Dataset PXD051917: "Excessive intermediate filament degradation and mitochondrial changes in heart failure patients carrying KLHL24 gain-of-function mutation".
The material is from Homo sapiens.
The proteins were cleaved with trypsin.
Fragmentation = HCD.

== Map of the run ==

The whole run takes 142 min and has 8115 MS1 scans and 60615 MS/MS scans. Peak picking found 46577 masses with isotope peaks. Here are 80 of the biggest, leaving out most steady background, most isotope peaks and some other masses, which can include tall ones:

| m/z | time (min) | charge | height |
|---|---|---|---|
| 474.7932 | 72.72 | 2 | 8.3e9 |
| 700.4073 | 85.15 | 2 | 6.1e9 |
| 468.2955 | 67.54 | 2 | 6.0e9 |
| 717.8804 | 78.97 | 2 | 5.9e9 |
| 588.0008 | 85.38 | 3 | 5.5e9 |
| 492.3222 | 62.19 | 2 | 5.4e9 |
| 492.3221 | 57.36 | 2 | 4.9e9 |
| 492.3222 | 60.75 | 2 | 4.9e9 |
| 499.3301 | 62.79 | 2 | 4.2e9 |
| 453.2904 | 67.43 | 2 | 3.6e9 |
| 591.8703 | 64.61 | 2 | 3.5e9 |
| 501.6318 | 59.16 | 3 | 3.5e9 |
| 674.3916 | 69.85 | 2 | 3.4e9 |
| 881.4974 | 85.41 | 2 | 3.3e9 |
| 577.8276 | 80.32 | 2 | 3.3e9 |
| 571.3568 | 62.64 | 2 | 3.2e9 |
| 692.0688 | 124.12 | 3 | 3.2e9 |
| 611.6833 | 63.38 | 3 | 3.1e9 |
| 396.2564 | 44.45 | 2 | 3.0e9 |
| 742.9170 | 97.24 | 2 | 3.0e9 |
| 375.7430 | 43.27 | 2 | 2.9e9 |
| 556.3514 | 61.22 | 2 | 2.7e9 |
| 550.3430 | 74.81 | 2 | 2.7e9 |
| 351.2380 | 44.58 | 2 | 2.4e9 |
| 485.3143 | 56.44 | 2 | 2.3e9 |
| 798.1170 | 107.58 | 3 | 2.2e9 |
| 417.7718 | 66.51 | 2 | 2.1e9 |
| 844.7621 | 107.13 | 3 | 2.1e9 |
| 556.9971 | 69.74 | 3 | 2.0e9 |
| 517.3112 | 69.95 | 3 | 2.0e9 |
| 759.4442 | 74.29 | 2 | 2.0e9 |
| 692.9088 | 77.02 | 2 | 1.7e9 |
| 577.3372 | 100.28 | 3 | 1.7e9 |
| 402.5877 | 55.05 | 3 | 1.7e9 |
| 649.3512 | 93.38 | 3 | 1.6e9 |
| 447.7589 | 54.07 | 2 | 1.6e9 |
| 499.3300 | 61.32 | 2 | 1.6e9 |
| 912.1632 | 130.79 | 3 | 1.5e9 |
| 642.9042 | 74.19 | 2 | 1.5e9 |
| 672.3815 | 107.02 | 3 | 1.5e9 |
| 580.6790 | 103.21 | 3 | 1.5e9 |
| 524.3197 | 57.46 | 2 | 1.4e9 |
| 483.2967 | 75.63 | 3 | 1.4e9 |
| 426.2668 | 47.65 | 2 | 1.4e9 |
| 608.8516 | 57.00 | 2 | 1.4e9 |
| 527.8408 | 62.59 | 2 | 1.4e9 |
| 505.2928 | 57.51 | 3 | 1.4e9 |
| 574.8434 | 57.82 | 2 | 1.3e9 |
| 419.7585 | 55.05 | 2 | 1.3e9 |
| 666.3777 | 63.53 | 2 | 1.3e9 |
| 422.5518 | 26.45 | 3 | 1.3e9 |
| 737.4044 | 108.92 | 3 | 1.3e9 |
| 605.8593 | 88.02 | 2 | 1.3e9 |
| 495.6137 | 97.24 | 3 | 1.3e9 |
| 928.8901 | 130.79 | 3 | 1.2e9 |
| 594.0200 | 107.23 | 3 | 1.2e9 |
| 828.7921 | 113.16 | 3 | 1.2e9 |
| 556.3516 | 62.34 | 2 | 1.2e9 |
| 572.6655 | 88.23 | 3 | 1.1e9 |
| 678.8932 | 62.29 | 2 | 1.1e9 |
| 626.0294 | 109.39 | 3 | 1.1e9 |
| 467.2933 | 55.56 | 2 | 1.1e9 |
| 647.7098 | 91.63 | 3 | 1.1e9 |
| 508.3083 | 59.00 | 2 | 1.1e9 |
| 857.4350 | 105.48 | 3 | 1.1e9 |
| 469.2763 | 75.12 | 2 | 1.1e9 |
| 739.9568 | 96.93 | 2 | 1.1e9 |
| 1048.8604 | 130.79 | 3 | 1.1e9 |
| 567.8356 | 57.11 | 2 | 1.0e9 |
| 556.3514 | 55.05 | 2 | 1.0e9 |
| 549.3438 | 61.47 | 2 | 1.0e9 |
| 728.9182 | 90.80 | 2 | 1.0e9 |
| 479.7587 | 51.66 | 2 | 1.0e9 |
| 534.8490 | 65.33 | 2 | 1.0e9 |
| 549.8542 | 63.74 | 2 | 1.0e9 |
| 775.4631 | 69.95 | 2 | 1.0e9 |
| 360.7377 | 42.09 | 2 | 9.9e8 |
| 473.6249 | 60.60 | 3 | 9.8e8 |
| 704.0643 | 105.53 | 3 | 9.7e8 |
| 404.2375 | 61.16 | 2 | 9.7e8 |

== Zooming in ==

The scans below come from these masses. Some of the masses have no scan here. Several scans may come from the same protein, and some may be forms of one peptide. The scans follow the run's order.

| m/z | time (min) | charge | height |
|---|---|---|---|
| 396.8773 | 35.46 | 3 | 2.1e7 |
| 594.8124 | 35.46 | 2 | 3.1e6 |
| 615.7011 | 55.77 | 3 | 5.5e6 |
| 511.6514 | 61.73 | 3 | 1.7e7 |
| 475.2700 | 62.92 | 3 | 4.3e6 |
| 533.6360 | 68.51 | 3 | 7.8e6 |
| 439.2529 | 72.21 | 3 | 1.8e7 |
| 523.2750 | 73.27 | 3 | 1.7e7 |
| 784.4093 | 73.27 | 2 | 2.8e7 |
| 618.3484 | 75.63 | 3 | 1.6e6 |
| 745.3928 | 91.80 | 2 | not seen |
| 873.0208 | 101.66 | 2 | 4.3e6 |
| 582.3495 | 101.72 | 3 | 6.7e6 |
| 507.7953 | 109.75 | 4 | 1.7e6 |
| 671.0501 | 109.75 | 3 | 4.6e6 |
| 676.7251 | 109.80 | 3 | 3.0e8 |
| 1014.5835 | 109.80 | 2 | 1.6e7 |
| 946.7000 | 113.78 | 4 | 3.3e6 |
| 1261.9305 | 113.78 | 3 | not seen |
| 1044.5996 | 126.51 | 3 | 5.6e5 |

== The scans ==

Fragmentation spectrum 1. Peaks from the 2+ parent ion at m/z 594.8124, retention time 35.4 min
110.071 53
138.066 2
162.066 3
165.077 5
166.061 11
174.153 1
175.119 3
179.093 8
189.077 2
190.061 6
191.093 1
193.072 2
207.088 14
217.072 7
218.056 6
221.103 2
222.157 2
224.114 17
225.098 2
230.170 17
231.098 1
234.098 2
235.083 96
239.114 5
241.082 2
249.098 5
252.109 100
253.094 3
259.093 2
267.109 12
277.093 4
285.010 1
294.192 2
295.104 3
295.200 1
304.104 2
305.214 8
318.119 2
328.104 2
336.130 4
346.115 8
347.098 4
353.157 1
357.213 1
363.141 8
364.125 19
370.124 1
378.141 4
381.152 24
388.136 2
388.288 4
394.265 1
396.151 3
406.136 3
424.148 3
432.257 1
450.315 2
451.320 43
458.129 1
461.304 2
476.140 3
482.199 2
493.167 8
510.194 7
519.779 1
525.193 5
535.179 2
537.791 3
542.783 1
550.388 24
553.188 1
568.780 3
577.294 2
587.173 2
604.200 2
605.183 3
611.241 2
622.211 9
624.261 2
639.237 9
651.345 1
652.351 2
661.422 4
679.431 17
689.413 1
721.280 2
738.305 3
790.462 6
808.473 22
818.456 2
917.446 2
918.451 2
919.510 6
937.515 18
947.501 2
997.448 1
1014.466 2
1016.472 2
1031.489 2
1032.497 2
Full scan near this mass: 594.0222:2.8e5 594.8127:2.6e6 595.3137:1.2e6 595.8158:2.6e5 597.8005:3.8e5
Candidate: NHEEEVK[TMTpro]
P(correct): 0.99
From: Keratin, type I cytoskeletal 18 (KRT18, P05783) (or a close relative)
Labelled peaks: 451.320 -> y1, 550.388 -> y2, 679.431 -> y3, 808.473 -> y4, 937.515 -> y5, 537.791 -> y6++, 252.109 -> b2, 381.152 -> b3, 510.194 -> b4, 639.237 -> b5, 738.305 -> b6, 661.422 -> y3-H2O, 790.462 -> y4-H2O, 919.510 -> y5-H2O, 234.098 -> b2-H2O, 235.083 -> b2-NH3, 363.141 -> b3-H2O, 364.125 -> b3-NH3, 493.167 -> b4-NH3, 622.211 -> b5-NH3, 721.280 -> b6-NH3, 224.114 -> a2, 353.157 -> a3, 482.199 -> a4, 611.241 -> a5, 231.098 -> int EE-CO, 239.114 -> int HE-CO, 241.082 -> int EE-H2O, 249.098 -> int HE-H2O, 259.093 -> int EE, 267.109 -> int HE, 370.124 -> int EEE-H2O, 378.141 -> int HEE-H2O, 388.136 -> int EEE, 396.151 -> int HEE, 525.193 -> int HEEE, 110.071 -> immonium H, 305.214 -> tag ion

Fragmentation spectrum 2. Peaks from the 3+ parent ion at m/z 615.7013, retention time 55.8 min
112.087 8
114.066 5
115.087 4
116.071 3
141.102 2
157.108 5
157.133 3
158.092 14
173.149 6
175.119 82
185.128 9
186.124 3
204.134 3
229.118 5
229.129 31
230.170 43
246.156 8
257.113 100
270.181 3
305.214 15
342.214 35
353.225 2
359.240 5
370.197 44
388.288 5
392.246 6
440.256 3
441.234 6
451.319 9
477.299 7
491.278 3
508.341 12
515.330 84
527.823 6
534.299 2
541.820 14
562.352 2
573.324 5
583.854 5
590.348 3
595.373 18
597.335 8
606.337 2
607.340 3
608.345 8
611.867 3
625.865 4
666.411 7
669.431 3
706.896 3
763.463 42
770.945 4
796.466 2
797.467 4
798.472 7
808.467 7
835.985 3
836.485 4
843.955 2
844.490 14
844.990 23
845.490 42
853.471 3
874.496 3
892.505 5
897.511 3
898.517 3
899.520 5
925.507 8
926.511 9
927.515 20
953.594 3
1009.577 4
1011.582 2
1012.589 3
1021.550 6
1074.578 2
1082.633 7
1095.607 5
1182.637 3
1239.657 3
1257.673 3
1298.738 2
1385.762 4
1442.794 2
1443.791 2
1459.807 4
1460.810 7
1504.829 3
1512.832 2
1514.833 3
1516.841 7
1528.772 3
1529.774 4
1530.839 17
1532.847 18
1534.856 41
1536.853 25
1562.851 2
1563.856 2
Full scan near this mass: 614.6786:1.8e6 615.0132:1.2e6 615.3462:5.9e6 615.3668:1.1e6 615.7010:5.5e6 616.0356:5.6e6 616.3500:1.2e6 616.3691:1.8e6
Candidate: [TMTpro]-SK[TMTpro]EEPASGK[TMTpro]
P(correct): 0.90
From: Eukaryotic translation initiation factor 4E transporter (EIF4ENIF1, Q9NRA8)
Labelled peaks: 451.319 -> y1, 508.341 -> y2, 595.373 -> y3, 666.411 -> y4, 763.463 -> y5, 892.505 -> y6, 1021.550 -> y7, 392.246 -> b1, 953.594 -> b3, 477.299 -> b3++, 1082.633 -> b4, 541.820 -> b4++, 590.348 -> b5++, 625.865 -> b6++, 874.496 -> y6-H2O, 305.214 -> tag ion

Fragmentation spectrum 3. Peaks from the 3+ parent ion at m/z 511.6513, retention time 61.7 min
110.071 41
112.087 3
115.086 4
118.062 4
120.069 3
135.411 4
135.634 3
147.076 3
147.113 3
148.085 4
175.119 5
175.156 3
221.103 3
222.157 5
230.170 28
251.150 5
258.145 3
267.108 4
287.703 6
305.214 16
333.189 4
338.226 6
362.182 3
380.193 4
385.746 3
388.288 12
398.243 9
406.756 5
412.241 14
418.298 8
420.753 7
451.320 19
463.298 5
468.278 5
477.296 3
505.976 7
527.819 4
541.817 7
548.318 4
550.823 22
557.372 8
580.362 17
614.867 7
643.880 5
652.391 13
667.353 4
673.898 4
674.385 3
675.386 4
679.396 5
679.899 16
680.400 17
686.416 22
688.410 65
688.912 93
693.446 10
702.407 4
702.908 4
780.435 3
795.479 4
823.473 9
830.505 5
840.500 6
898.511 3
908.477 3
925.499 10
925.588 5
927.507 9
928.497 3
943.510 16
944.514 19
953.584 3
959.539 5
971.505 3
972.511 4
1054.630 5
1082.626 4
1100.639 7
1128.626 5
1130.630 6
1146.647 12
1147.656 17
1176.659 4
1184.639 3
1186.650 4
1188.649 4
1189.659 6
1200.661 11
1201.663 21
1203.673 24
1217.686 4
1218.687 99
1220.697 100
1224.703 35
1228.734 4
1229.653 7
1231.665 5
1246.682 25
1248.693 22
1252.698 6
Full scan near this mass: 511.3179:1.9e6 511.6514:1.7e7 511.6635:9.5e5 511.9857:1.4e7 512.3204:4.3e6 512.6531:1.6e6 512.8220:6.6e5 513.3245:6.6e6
Candidate: [TMTpro]-IREHLEK[TMTpro]
P(correct): 0.50
Next best: [TMTpro]-LREHIEK[TMTpro] (confidence 0.50)
I/L variants: identical fragment masses.
From: Keratin, type I cytoskeletal 18 (KRT18, P05783) (or a close relative)
Labelled peaks for the leading candidate: 451.320 -> y1, 580.362 -> y2, 693.446 -> y3, 830.505 -> y4, 959.539 -> y5, 418.298 -> b1, 287.703 -> b2++, 840.500 -> b4, 420.753 -> b4++, 953.584 -> b5, 477.296 -> b5++, 1082.626 -> b6, 541.817 -> b6++, 557.372 -> b2-NH3, 686.416 -> b3-NH3, 823.473 -> b4-NH3, 412.241 -> b4-NH3++, 925.588 -> a5, 1054.630 -> a6, 505.976 -> p-NH3+++, 110.071 -> immonium H, 112.087 -> immonium R-NH3, 305.214 -> tag ion

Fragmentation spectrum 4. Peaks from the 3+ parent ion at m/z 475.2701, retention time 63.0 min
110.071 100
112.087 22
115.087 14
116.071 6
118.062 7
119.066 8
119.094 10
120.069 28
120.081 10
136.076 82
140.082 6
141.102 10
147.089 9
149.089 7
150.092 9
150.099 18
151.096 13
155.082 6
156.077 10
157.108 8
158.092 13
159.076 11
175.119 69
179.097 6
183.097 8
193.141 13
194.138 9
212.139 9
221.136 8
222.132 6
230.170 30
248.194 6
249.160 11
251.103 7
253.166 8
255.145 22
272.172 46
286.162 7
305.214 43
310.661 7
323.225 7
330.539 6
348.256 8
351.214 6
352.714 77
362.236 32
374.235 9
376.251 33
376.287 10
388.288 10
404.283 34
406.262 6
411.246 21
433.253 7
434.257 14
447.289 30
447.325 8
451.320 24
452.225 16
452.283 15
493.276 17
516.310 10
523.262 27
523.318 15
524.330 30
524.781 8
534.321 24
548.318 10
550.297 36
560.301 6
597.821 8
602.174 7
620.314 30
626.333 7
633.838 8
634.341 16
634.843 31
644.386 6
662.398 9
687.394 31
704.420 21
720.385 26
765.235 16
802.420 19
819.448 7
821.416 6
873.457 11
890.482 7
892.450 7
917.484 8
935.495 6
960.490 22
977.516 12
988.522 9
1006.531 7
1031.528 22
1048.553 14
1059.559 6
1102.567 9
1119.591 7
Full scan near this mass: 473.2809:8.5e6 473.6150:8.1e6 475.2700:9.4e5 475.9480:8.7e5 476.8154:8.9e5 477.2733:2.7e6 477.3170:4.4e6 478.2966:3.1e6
Candidate: [TMTpro]-AASADYLRPR
P(correct): 0.99
From: Eukaryotic translation initiation factor 4E transporter (EIF4ENIF1, Q9NRA8)
Labelled peaks: 175.119 -> y1, 272.172 -> y2, 704.420 -> y5, 352.714 -> y5++, 819.448 -> y6, 890.482 -> y7, 977.516 -> y8, 1048.553 -> y9, 524.781 -> y9++, 376.251 -> b1, 447.289 -> b2, 534.321 -> b3, 720.385 -> b5, 157.108 -> y1-H2O, 158.092 -> y1-NH3, 255.145 -> y2-NH3, 411.246 -> y3-NH3, 524.330 -> y4-NH3, 687.394 -> y5-NH3, 802.420 -> y6-NH3, 873.457 -> y7-NH3, 960.490 -> y8-NH3, 1031.528 -> y9-NH3, 516.310 -> b3-H2O, 348.256 -> a1, 433.253 -> int YLR, 112.087 -> immonium R-NH3, 136.076 -> immonium Y, 305.214 -> tag ion

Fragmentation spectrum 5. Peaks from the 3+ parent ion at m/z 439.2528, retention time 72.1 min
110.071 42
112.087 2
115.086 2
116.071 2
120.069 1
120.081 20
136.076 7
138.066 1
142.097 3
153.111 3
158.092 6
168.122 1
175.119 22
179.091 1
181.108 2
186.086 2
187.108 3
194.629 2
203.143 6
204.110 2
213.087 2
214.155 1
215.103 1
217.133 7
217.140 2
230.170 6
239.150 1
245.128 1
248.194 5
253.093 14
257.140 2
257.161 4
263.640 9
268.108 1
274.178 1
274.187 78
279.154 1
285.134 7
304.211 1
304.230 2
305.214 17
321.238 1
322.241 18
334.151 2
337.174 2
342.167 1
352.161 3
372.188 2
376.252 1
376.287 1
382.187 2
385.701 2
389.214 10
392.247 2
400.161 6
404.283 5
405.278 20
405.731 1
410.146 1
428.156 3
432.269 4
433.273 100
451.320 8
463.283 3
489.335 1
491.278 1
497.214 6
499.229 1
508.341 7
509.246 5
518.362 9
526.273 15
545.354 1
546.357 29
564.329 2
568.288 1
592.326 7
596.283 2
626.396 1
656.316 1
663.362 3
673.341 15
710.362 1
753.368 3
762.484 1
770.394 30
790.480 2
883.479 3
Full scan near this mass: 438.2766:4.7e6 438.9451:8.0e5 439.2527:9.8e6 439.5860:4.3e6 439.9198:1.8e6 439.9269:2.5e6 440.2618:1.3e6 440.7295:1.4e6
Candidate: [TMTpro]-QIPFHDVR
P(correct): 0.99
From: Fragile X messenger ribonucleoprotein 1 (FMR1, Q06787)
Labelled peaks: 175.119 -> y1, 274.187 -> y2, 389.214 -> y3, 526.273 -> y4, 263.640 -> y4++, 673.341 -> y5, 337.174 -> y5++, 770.394 -> y6, 385.701 -> y6++, 883.479 -> y7, 433.273 -> b1, 546.357 -> b2, 790.480 -> b4, 158.092 -> y1-NH3, 257.161 -> y2-NH3, 372.188 -> y3-NH3, 509.246 -> y4-NH3, 656.316 -> y5-NH3, 753.368 -> y6-NH3, 405.278 -> a1, 518.362 -> a2, 762.484 -> a4, 187.108 -> int DV-CO, 215.103 -> int DV, 217.133 -> int PF-CO, 245.128 -> int PF, 253.093 -> int HD, 257.140 -> int FH-CO, 285.134 -> int FH, 352.161 -> int HDV, 382.187 -> int PFH, 400.161 -> int FHD, 497.214 -> int PFHD, 499.229 -> int FHDV, 596.283 -> int PFHDV, 110.071 -> immonium H, 112.087 -> immonium R-NH3, 120.081 -> immonium F, 305.214 -> tag ion

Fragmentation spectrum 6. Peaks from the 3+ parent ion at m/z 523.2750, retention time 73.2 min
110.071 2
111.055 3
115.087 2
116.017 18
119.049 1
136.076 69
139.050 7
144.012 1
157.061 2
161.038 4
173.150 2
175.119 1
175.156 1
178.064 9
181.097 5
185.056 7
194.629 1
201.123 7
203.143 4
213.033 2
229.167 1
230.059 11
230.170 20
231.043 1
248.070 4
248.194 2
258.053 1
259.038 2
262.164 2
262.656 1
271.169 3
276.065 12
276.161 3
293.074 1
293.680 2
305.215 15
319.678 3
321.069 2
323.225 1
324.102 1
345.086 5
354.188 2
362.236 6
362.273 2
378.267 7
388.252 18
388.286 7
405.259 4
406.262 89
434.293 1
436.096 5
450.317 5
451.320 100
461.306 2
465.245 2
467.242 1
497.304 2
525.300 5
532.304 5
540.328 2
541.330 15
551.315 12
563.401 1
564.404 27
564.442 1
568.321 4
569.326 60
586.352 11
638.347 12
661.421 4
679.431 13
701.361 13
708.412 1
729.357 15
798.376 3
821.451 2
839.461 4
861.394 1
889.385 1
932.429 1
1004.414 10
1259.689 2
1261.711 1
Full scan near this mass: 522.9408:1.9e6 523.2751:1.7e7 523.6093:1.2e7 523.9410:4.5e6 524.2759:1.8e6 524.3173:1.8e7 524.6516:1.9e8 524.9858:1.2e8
Candidate: [TMTpro]-TYC[Carbamidomethyl]C[Carbamidomethyl]DLK[TMTpro]
P(correct): 0.99
From: Mitochondrial carrier homolog 2 (MTCH2, Q9Y6C9)
Labelled peaks: 451.320 -> y1, 564.404 -> y2, 679.431 -> y3, 839.461 -> y4, 406.262 -> b1, 569.326 -> b2, 729.357 -> b3, 889.385 -> b4, 1004.414 -> b5, 434.293 -> y1-NH3, 661.421 -> y3-H2O, 821.451 -> y4-H2O, 551.315 -> b2-H2O, 378.267 -> a1, 541.330 -> a2, 701.361 -> a3, 861.394 -> a4, 248.070 -> int C[Carbamidomethyl]D-CO, 276.065 -> int C[Carbamidomethyl]D, 293.074 -> int C[Carbamidomethyl]C[Carbamidomethyl]-CO, 321.069 -> int C[Carbamidomethyl]C[Carbamidomethyl], 324.102 -> int YC[Carbamidomethyl], 436.096 -> int C[Carbamidomethyl]C[Carbamidomethyl]D, 136.076 -> immonium Y, 305.215 -> tag ion

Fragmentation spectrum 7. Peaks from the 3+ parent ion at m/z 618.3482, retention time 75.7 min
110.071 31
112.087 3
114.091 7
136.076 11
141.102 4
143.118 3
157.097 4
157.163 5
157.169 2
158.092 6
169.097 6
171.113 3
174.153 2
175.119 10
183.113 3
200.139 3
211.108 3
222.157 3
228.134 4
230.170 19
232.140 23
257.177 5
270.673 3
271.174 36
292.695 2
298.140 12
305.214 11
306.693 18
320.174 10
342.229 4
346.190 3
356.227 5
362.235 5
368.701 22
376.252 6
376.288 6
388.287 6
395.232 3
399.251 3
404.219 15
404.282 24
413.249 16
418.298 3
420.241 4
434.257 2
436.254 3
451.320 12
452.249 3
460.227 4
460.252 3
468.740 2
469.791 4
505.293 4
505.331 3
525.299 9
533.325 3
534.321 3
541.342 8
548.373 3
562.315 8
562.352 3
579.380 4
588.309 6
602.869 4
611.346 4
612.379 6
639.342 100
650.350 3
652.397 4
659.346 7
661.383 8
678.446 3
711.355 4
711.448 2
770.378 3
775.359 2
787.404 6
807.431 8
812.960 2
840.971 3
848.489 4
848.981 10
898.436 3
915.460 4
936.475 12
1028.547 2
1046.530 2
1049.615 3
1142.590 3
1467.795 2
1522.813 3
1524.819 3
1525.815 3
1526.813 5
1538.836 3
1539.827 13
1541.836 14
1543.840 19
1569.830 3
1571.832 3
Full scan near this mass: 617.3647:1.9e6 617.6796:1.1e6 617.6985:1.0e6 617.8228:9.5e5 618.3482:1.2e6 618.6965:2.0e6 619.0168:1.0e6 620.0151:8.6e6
Candidate: [TMTpro]-VHAVNLQQAGLADGR
P(correct): 0.99
From: Thrombospondin-3 (THBS3, P49746)
Labelled peaks: 175.119 -> y1, 232.140 -> y2, 588.309 -> y6, 659.346 -> y7, 787.404 -> y8, 915.460 -> y9, 1028.547 -> y10, 1142.590 -> y11, 404.282 -> b1, 541.342 -> b2, 271.174 -> b2++, 612.379 -> b3, 306.693 -> b3++, 711.448 -> b4, 356.227 -> b4++, 413.249 -> b5++, 469.791 -> b6++, 158.092 -> y1-NH3, 770.378 -> y8-NH3, 898.436 -> y9-NH3, 376.288 -> a1, 110.071 -> immonium H, 112.087 -> immonium R-NH3, 305.214 -> tag ion

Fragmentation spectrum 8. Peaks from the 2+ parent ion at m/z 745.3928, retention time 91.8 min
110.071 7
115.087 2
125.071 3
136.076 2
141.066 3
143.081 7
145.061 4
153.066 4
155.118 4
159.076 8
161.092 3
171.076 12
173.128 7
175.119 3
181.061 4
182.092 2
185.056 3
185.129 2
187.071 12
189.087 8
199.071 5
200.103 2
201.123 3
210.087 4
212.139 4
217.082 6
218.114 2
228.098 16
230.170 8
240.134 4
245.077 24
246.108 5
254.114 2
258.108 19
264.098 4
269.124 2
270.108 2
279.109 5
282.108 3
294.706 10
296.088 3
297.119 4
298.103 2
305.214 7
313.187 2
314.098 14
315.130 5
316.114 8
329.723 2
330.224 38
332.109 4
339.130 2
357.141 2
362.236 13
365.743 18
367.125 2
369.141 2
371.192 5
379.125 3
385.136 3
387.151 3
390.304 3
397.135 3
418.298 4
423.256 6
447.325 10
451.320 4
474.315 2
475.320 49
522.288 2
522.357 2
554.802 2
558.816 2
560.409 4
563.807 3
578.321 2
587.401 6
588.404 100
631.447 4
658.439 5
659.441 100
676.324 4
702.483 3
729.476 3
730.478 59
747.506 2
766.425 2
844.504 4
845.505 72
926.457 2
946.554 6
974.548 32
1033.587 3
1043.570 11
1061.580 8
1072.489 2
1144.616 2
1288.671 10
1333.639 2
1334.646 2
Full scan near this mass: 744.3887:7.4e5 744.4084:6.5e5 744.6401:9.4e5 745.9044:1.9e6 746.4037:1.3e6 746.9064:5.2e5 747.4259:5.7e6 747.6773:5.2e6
Candidate: no reliable match

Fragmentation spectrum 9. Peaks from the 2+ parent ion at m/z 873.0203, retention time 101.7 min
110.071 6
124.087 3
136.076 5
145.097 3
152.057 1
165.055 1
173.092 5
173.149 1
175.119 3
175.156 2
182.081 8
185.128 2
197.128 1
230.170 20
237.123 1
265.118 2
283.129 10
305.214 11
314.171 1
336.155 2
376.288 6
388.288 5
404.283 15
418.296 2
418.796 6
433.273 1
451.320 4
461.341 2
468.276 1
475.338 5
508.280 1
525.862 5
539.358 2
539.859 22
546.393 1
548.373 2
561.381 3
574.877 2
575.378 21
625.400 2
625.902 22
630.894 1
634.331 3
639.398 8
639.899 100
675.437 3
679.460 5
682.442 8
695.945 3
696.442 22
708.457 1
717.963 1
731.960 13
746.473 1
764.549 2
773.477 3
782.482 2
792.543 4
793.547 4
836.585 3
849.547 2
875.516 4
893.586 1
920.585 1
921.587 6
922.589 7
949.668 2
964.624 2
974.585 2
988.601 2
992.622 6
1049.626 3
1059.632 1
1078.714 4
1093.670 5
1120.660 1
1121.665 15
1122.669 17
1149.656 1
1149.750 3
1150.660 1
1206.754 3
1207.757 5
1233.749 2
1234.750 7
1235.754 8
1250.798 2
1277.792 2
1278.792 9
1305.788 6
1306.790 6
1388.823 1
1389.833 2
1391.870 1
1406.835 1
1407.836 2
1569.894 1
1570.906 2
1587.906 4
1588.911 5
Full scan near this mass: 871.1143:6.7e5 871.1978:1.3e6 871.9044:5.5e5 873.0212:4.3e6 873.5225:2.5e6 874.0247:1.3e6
Candidate: [TMTpro]-VK[TMTpro]LEAEIATY
P(correct): 0.99
From: Keratin, type I cytoskeletal 18 (KRT18, P05783) (or a close relative)
Labelled peaks: 182.081 -> y1, 283.129 -> y2, 404.283 -> b1, 836.585 -> b2, 949.668 -> b3, 1078.714 -> b4, 1149.750 -> b5, 575.378 -> b5++, 1278.792 -> b6, 639.899 -> b6++, 1391.870 -> b7, 696.442 -> b7++, 731.960 -> b8++, 782.482 -> b9++, 265.118 -> y2-H2O, 336.155 -> y3-H2O, 630.894 -> b6-H2O++, 773.477 -> b9-H2O++, 376.288 -> a1, 1250.798 -> a6, 145.097 -> int AT-CO, 173.092 -> int AT, 185.128 -> int IA, 314.171 -> int LEA, 546.393 -> int K[TMTpro]L, 675.437 -> int K[TMTpro]LE, 746.473 -> int K[TMTpro]LEA, 136.076 -> immonium Y, 305.214 -> tag ion

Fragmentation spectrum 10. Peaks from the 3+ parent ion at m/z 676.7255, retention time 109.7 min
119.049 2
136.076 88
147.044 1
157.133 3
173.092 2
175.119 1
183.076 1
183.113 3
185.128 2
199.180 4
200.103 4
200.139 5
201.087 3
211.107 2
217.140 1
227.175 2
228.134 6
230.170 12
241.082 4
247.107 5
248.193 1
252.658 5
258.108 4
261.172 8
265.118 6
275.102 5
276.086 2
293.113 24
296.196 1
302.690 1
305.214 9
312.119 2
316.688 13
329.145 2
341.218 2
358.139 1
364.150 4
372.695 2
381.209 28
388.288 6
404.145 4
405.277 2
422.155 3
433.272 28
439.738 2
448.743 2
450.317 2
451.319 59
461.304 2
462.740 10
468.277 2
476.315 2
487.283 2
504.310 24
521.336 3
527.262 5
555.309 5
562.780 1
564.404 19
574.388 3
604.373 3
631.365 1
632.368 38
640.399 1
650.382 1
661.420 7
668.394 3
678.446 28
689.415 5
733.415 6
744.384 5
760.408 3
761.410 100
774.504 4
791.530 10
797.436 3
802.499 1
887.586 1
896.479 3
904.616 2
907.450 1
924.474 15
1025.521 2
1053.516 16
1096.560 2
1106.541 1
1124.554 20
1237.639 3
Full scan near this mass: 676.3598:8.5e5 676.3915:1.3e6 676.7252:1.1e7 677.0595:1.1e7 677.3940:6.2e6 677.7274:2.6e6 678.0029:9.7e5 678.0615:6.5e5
Candidate: [TMTpro]-QAQEYEALLNIK[TMTpro]
P(correct): 0.99
From: Keratin, type I cytoskeletal 18 (KRT18, P05783) (or a close relative)
Labelled peaks: 451.319 -> y1, 564.404 -> y2, 678.446 -> y3, 791.530 -> y4, 904.616 -> y5, 433.272 -> b1, 504.310 -> b2, 632.368 -> b3, 761.410 -> b4, 924.474 -> b5, 1053.516 -> b6, 1124.554 -> b7, 1237.639 -> b8, 661.420 -> y3-NH3, 774.504 -> y4-NH3, 887.586 -> y5-NH3, 487.283 -> b2-NH3, 744.384 -> b4-NH3, 907.450 -> b5-NH3, 1106.541 -> b7-H2O, 405.277 -> a1, 476.315 -> a2, 604.373 -> a3, 733.415 -> a4, 896.479 -> a5, 1025.521 -> a6, 1096.560 -> a7, 157.133 -> int AL-CO, 173.092 -> int EA-CO, 183.076 -> int EA-H2O, 185.128 -> int AL, 199.180 -> int LL-CO, 200.103 -> int AQ, 200.139 -> int LN-CO, 201.087 -> int EA, 227.175 -> int LL, 228.134 -> int LN, 258.108 -> int QE, 265.118 -> int EY-CO, 275.102 -> int EY-H2O, 293.113 -> int EY, 329.145 -> int AQE, 341.218 -> int LLN, 364.150 -> int YEA, 404.145 -> int EYE-H2O, 422.155 -> int EYE, 136.076 -> immonium Y, 305.214 -> tag ion

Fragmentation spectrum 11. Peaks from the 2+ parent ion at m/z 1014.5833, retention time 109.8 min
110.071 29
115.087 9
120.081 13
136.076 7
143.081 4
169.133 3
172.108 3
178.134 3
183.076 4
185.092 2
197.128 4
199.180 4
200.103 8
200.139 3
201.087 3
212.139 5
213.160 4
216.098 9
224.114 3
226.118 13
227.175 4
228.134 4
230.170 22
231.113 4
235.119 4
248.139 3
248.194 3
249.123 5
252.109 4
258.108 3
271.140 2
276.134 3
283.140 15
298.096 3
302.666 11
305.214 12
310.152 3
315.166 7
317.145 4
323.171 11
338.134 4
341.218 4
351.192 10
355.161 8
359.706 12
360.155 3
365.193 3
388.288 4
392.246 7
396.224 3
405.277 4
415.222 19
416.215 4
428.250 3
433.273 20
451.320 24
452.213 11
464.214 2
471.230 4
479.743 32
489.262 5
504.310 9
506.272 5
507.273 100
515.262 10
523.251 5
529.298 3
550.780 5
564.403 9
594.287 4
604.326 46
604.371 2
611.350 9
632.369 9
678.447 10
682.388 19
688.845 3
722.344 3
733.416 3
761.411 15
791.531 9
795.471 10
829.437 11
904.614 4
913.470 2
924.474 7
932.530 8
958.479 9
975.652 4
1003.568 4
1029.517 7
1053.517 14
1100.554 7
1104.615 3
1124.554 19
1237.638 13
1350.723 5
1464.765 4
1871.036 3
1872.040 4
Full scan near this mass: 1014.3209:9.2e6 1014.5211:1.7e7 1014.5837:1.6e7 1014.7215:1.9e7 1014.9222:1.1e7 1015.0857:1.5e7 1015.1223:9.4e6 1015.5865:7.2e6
The same neutral mass as scan 10, in a different charge state and at about the same time. Shared peaks include that scan's b6, b7, b8, y1, y2, y3, y4 and y5.
Candidate: [TMTpro]-QAQEYEALLNIK[TMTpro]
P(correct): 0.99
From: Keratin, type I cytoskeletal 18 (KRT18, P05783) (or a close relative)
Labelled peaks: 451.320 -> y1, 564.403 -> y2, 678.447 -> y3, 791.531 -> y4, 904.614 -> y5, 975.652 -> y6, 433.273 -> b1, 504.310 -> b2, 632.369 -> b3, 761.411 -> b4, 924.474 -> b5, 1053.517 -> b6, 1124.554 -> b7, 1237.638 -> b8, 1350.723 -> b9, 1464.765 -> b10, 405.277 -> a1, 604.371 -> a3, 733.416 -> a4, 341.218 -> int LLN, 136.076 -> immonium Y, 305.214 -> tag ion

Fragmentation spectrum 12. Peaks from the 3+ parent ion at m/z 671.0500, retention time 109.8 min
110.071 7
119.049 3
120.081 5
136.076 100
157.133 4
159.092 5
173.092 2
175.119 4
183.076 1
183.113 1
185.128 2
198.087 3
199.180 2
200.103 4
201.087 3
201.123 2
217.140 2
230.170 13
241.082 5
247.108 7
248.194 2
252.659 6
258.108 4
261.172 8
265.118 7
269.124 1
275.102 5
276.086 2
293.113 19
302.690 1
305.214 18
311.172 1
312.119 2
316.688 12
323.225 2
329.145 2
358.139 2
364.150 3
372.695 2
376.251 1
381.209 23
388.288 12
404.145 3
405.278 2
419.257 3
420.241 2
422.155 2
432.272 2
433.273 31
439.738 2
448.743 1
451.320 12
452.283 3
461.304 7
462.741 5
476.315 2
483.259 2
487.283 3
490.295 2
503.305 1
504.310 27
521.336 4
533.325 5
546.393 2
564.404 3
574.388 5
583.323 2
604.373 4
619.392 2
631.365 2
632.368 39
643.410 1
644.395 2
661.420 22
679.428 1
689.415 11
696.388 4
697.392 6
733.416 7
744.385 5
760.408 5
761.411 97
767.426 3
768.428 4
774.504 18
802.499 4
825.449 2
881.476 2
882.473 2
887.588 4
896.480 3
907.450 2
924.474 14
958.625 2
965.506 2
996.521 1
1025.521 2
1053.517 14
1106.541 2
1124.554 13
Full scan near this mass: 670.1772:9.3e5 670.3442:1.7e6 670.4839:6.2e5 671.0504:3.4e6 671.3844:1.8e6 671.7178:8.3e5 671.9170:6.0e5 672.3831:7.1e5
Against scan 11, the neutral mass is about 17.02 Da lighter. Recurring here: that scan's b2, b3, b4, b5, b6, b7, y1 and y2. Moved by the same mass: scan 11's y3 to 661.420, y4 to 774.504, y5 to 887.588, y6 to 958.625.
Candidate: [TMTpro]-QAQEYEALLN[Ammonia-loss]IK[TMTpro]
P(correct): 0.75
Next best: something else (confidence 0.25)
From: Keratin, type I cytoskeletal 18 (KRT18, P05783) (or a close relative), if the peptide is right
Labelled peaks: 451.320 -> y1, 564.404 -> y2, 661.420 -> y3, 774.504 -> y4, 887.588 -> y5, 958.625 -> y6, 433.273 -> b1, 504.310 -> b2, 632.368 -> b3, 761.411 -> b4, 924.474 -> b5, 1053.517 -> b6, 1124.554 -> b7, 546.393 -> y2-H2O, 643.410 -> y3-H2O, 644.395 -> y3-NH3, 487.283 -> b2-NH3, 744.385 -> b4-NH3, 907.450 -> b5-NH3, 1106.541 -> b7-H2O, 405.278 -> a1, 476.315 -> a2, 604.373 -> a3, 733.416 -> a4, 896.480 -> a5, 1025.521 -> a6, 157.133 -> int AL-CO, 173.092 -> int EA-CO, 183.076 -> int EA-H2O, 185.128 -> int AL, 200.103 -> int AQ, 201.087 -> int EA, 258.108 -> int QE, 265.118 -> int EY-CO, 275.102 -> int EY-H2O, 293.113 -> int EY, 329.145 -> int AQE, 364.150 -> int YEA, 404.145 -> int EYE-H2O, 422.155 -> int EYE, 136.076 -> immonium Y, 305.214 -> tag ion

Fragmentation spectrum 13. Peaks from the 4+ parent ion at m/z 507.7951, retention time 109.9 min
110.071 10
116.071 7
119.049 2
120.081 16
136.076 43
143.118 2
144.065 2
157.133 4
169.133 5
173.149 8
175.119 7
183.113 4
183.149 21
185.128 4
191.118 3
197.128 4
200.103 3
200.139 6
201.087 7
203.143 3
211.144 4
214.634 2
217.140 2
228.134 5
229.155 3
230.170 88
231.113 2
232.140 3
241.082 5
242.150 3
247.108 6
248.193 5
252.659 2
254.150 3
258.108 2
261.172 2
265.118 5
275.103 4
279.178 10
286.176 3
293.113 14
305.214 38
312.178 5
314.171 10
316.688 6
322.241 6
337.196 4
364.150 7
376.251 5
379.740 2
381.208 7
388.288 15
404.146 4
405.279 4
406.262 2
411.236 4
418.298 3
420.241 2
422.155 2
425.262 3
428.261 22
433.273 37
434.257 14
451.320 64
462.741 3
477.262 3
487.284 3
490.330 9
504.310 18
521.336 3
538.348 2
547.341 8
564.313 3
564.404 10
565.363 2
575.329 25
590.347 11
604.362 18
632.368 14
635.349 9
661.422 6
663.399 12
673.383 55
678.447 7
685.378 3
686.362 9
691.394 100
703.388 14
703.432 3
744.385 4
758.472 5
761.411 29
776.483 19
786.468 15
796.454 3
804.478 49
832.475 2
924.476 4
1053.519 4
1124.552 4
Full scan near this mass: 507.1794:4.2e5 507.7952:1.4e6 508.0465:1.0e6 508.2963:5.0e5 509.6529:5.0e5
Same neutral mass as scan 11, at another charge and at about the same time. The peaks in common include scan 11's b3, b4, b5, b6, b7, y1, y2 and y3.
Candidate: [TMTpro]-QAQEYEALLNIK[TMTpro]
P(correct): 0.99
From: Keratin, type I cytoskeletal 18 (KRT18, P05783) (or a close relative)
Labelled peaks: 451.320 -> y1, 564.404 -> y2, 678.447 -> y3, 433.273 -> b1, 504.310 -> b2, 632.368 -> b3, 761.411 -> b4, 924.476 -> b5, 1053.519 -> b6, 1124.552 -> b7, 661.422 -> y3-NH3, 487.284 -> b2-NH3, 744.385 -> b4-NH3, 405.279 -> a1, 314.171 -> int EAL, 364.150 -> int YEA, 404.146 -> int EYE-H2O, 422.155 -> int EYE, 136.076 -> immonium Y, 305.214 -> tag ion

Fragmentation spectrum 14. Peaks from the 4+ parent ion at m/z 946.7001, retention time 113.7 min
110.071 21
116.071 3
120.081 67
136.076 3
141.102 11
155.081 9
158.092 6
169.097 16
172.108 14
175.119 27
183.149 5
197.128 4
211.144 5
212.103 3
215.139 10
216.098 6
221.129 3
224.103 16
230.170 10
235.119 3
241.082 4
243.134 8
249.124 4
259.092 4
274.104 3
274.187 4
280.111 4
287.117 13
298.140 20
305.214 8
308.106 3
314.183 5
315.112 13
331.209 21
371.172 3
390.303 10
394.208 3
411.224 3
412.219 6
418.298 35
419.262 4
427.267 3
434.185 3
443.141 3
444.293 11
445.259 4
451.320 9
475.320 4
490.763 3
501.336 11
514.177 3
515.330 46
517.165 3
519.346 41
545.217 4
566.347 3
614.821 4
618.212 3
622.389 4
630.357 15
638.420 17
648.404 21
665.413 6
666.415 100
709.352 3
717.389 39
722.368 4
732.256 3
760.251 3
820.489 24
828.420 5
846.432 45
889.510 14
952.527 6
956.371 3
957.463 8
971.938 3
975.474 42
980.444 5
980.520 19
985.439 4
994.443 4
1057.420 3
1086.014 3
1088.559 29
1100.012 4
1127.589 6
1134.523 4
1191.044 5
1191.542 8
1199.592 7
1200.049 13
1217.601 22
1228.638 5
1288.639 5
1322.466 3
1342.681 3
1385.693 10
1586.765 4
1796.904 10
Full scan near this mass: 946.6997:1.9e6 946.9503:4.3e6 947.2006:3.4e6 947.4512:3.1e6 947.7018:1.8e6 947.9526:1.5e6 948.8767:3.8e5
Candidate: [TMTpro]-ITFPGC[Carbamidomethyl]FTNTC[Carbamidomethyl]C[Carbamidomethyl]SHPLSNPAELEESDALGVR
P(correct): 0.99
From: Isopentenyl-diphosphate Delta-isomerase 1 (IDI1, Q13907)
Labelled peaks: 175.119 -> y1, 274.187 -> y2, 331.209 -> y3, 444.293 -> y4, 515.330 -> y5, 630.357 -> y6, 717.389 -> y7, 846.432 -> y8, 975.474 -> y9, 1088.559 -> y10, 1217.601 -> y11, 1288.639 -> y12, 1385.693 -> y13, 1586.765 -> y15, 1796.904 -> y17, 418.298 -> b1, 519.346 -> b2, 666.415 -> b3, 820.489 -> b5, 980.520 -> b6, 1127.589 -> b7, 1228.638 -> b8, 1342.681 -> b9, 994.443 -> b14++, 1200.049 -> b18++, 158.092 -> y1-NH3, 314.183 -> y3-NH3, 427.267 -> y4-NH3, 828.420 -> y8-H2O, 957.463 -> y9-H2O, 1199.592 -> y11-H2O, 501.336 -> b2-H2O, 648.404 -> b3-H2O, 985.439 -> b14-H2O++, 1134.523 -> b17-NH3++, 1191.044 -> b18-H2O++, 1191.542 -> b18-NH3++, 390.303 -> a1, 638.420 -> a3, 952.527 -> a6, 141.102 -> int PA-CO, 155.081 -> int PG, 169.097 -> int PA, 183.149 -> int PL-CO, 211.144 -> int PL, 212.103 -> int NP, 215.139 -> int EL-CO, 216.098 -> int TN, 221.129 -> int TF-CO, 235.119 -> int HP, 241.082 -> int EE-H2O, 243.134 -> int EL, 249.124 -> int TF, 259.092 -> int EE, 274.104 -> int SDA, 280.111 -> int C[Carbamidomethyl]F-CO, 298.140 -> int PAE, 308.106 -> int C[Carbamidomethyl]F, 315.112 -> int PGC[Carbamidomethyl], 411.224 -> int PAEL, 412.219 -> int PLSN, 110.071 -> immonium H, 120.081 -> immonium F, 305.214 -> tag ion

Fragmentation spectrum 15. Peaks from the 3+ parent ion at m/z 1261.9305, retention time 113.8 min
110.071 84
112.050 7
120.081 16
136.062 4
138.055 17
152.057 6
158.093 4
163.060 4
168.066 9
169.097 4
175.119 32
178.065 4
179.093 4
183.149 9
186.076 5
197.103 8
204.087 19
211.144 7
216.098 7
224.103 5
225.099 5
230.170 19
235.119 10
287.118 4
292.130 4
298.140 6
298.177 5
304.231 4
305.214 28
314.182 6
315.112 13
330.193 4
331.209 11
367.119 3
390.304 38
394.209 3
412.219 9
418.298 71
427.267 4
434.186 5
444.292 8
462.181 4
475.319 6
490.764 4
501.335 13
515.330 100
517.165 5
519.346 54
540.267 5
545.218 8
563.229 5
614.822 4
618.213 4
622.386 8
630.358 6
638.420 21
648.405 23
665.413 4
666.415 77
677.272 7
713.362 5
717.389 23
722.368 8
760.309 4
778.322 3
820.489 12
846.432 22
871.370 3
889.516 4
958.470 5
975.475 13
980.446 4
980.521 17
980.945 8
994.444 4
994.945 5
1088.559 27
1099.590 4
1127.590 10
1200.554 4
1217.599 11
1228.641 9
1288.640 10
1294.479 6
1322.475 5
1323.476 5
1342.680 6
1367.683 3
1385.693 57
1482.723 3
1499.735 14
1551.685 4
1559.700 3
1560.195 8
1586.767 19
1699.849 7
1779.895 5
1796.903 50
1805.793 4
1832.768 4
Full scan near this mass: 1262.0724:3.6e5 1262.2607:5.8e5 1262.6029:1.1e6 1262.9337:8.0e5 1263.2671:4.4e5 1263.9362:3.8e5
The same neutral mass as scan 14, at another charge and at about the same time. Shared peaks include that scan's y8, y9, y10, y11, y12, y13, y15 and y17.
Candidate: [TMTpro]-ITFPGC[Carbamidomethyl]FTNTC[Carbamidomethyl]C[Carbamidomethyl]SHPLSNPAELEESDALGVR
P(correct): 0.99
From: Isopentenyl-diphosphate Delta-isomerase 1 (IDI1, Q13907)
Labelled peaks: 175.119 -> y1, 331.209 -> y3, 444.292 -> y4, 515.330 -> y5, 630.358 -> y6, 717.389 -> y7, 846.432 -> y8, 975.475 -> y9, 1088.559 -> y10, 1217.599 -> y11, 1288.640 -> y12, 1385.693 -> y13, 1499.735 -> y14, 1586.767 -> y15, 1699.849 -> y16, 1796.903 -> y17, 1559.700 -> y28++, 418.298 -> b1, 519.346 -> b2, 666.415 -> b3, 820.489 -> b5, 980.521 -> b6, 1127.590 -> b7, 1228.641 -> b8, 1342.680 -> b9, 994.444 -> b14++, 158.093 -> y1-NH3, 314.182 -> y3-NH3, 427.267 -> y4-NH3, 1367.683 -> y13-H2O, 501.335 -> b2-H2O, 648.405 -> b3-H2O, 390.304 -> a1, 638.420 -> a3, 1099.590 -> a7, 169.097 -> int PA, 183.149 -> int PL-CO, 197.103 -> int SH-CO, 211.144 -> int PL, 216.098 -> int TN, 225.099 -> int SH, 235.119 -> int HP, 298.140 -> int PAE, 298.177 -> int PLS, 315.112 -> int PGC[Carbamidomethyl], 412.219 -> int PLSN, 462.181 -> int FPGC[Carbamidomethyl], 540.267 -> int PAELE, 563.229 -> int PGC[Carbamidomethyl]FT, 677.272 -> int PGC[Carbamidomethyl]FTN, 110.071 -> immonium H, 120.081 -> immonium F, 305.214 -> tag ion, 994.945 -> b14++ isotope, 1560.195 -> y28++ isotope

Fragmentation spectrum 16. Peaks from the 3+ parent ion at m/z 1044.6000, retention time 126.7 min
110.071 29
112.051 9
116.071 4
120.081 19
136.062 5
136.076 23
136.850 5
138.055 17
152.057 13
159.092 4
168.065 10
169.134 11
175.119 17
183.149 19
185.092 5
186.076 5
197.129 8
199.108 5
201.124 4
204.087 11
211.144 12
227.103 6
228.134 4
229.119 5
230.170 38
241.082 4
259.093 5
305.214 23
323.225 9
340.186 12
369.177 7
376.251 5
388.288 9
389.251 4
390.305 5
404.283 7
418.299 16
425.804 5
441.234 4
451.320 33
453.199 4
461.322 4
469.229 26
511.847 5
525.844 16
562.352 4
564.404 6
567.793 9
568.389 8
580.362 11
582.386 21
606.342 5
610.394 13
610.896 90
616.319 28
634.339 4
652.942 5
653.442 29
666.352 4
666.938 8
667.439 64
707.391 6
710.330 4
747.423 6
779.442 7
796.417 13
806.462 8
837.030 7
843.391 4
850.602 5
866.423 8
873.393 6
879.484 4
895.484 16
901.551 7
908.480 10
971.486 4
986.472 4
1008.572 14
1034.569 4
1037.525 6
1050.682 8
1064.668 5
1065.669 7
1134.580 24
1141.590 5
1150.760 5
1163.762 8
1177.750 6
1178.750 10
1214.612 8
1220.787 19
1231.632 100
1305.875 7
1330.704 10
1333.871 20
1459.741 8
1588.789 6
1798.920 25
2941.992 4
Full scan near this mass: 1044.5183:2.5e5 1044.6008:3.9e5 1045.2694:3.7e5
Candidate: [TMTpro]-LK[TMTpro]AELGIPLEEVPPEEINYLTR
P(correct): 0.99
From: Isopentenyl-diphosphate Delta-isomerase 1 (IDI1, Q13907)
Labelled peaks: 175.119 -> y1, 389.251 -> y3, 666.352 -> y5, 779.442 -> y6, 908.480 -> y7, 1037.525 -> y8, 1134.580 -> y9, 567.793 -> y9++, 1231.632 -> y10, 616.319 -> y10++, 1330.704 -> y11, 1459.741 -> y12, 1588.789 -> y13, 1798.920 -> y15, 1141.590 -> y20++, 418.299 -> b1, 850.602 -> b2, 425.804 -> b2++, 461.322 -> b3++, 1050.682 -> b4, 525.844 -> b4++, 1163.762 -> b5, 582.386 -> b5++, 1220.787 -> b6, 610.896 -> b6++, 1333.871 -> b7, 667.439 -> b7++, 837.030 -> b10++, 901.551 -> b11++, 1214.612 -> y10-NH3, 390.305 -> a1, 1305.875 -> a7, 169.134 -> int VP-CO, 183.149 -> int IP-CO, 197.129 -> int VP, 199.108 -> int PE-CO, 201.124 -> int EV-CO, 211.144 -> int IP, 227.103 -> int PE, 228.134 -> int IN, 229.119 -> int EV, 241.082 -> int EE-H2O, 259.093 -> int EE, 340.186 -> int PLE, 453.199 -> int PPEE, 469.229 -> int PLEE, 136.076 -> immonium Y, 305.214 -> tag ion

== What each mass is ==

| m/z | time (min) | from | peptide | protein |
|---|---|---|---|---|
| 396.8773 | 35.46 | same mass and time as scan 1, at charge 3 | NHEEEVK[TMTpro] | KRT18 (or a close relative) |
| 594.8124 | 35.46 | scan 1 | NHEEEVK[TMTpro] | KRT18 (or a close relative) |
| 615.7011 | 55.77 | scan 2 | [TMTpro]-SK[TMTpro]EEPASGK[TMTpro] | EIF4ENIF1 |
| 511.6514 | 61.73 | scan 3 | [TMTpro]-IREHLEK[TMTpro] (I or L uncertain) | KRT18 (or a close relative) |
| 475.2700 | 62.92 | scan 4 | [TMTpro]-AASADYLRPR | EIF4ENIF1 |
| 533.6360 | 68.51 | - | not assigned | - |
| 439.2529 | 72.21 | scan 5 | [TMTpro]-QIPFHDVR | FMR1 |
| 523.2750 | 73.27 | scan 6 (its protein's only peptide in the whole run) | [TMTpro]-TYC[Carbamidomethyl]C[Carbamidomethyl]DLK[TMTpro] | MTCH2 (rests on one peptide) |
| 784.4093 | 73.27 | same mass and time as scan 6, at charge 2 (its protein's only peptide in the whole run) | [TMTpro]-TYC[Carbamidomethyl]C[Carbamidomethyl]DLK[TMTpro] | MTCH2 (rests on one peptide) |
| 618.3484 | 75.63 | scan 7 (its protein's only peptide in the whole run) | [TMTpro]-VHAVNLQQAGLADGR | THBS3 (rests on one peptide) |
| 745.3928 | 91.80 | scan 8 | not assigned | - |
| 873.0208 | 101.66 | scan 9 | [TMTpro]-VK[TMTpro]LEAEIATY | KRT18 (or a close relative) |
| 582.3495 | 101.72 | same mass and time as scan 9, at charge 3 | [TMTpro]-VK[TMTpro]LEAEIATY | KRT18 (or a close relative) |
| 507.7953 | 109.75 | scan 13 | [TMTpro]-QAQEYEALLNIK[TMTpro] | KRT18 (or a close relative) |
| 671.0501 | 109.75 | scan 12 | [TMTpro]-QAQEYEALLN[Ammonia-loss]IK[TMTpro] (uncertain) | KRT18 (or a close relative), if the peptide is right |
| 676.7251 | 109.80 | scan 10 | [TMTpro]-QAQEYEALLNIK[TMTpro] | KRT18 (or a close relative) |
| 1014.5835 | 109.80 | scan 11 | [TMTpro]-QAQEYEALLNIK[TMTpro] | KRT18 (or a close relative) |
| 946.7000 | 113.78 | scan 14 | [TMTpro]-ITFPGC[Carbamidomethyl]FTNTC[Carbamidomethyl]C[Carbamidomethyl]SHPLSNPAELEESDALGVR | IDI1 |
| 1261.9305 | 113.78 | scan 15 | [TMTpro]-ITFPGC[Carbamidomethyl]FTNTC[Carbamidomethyl]C[Carbamidomethyl]SHPLSNPAELEESDALGVR | IDI1 |
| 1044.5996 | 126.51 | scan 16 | [TMTpro]-LK[TMTpro]AELGIPLEEVPPEEINYLTR | IDI1 |

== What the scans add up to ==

- Scans 1, 3, 9, 10, 11 and 13: 4 peptides of Keratin, type I cytoskeletal 18 (KRT18, P05783). These scans cover residues 112-118, 216-222 and 359-380 of its 430 residues. 1 of the peptides could also come from a close relative. Scan 12 may belong here too.
- Scans 2 and 4: 2 peptides of Eukaryotic translation initiation factor 4E transporter (EIF4ENIF1, Q9NRA8). These scans cover residues 575-584 and 712-720 of its 985 residues.
- Scans 14, 15 and 16: 2 peptides of Isopentenyl-diphosphate Delta-isomerase 1 (IDI1, Q13907). These scans cover residues 75-105 and 112-133 of its 227 residues.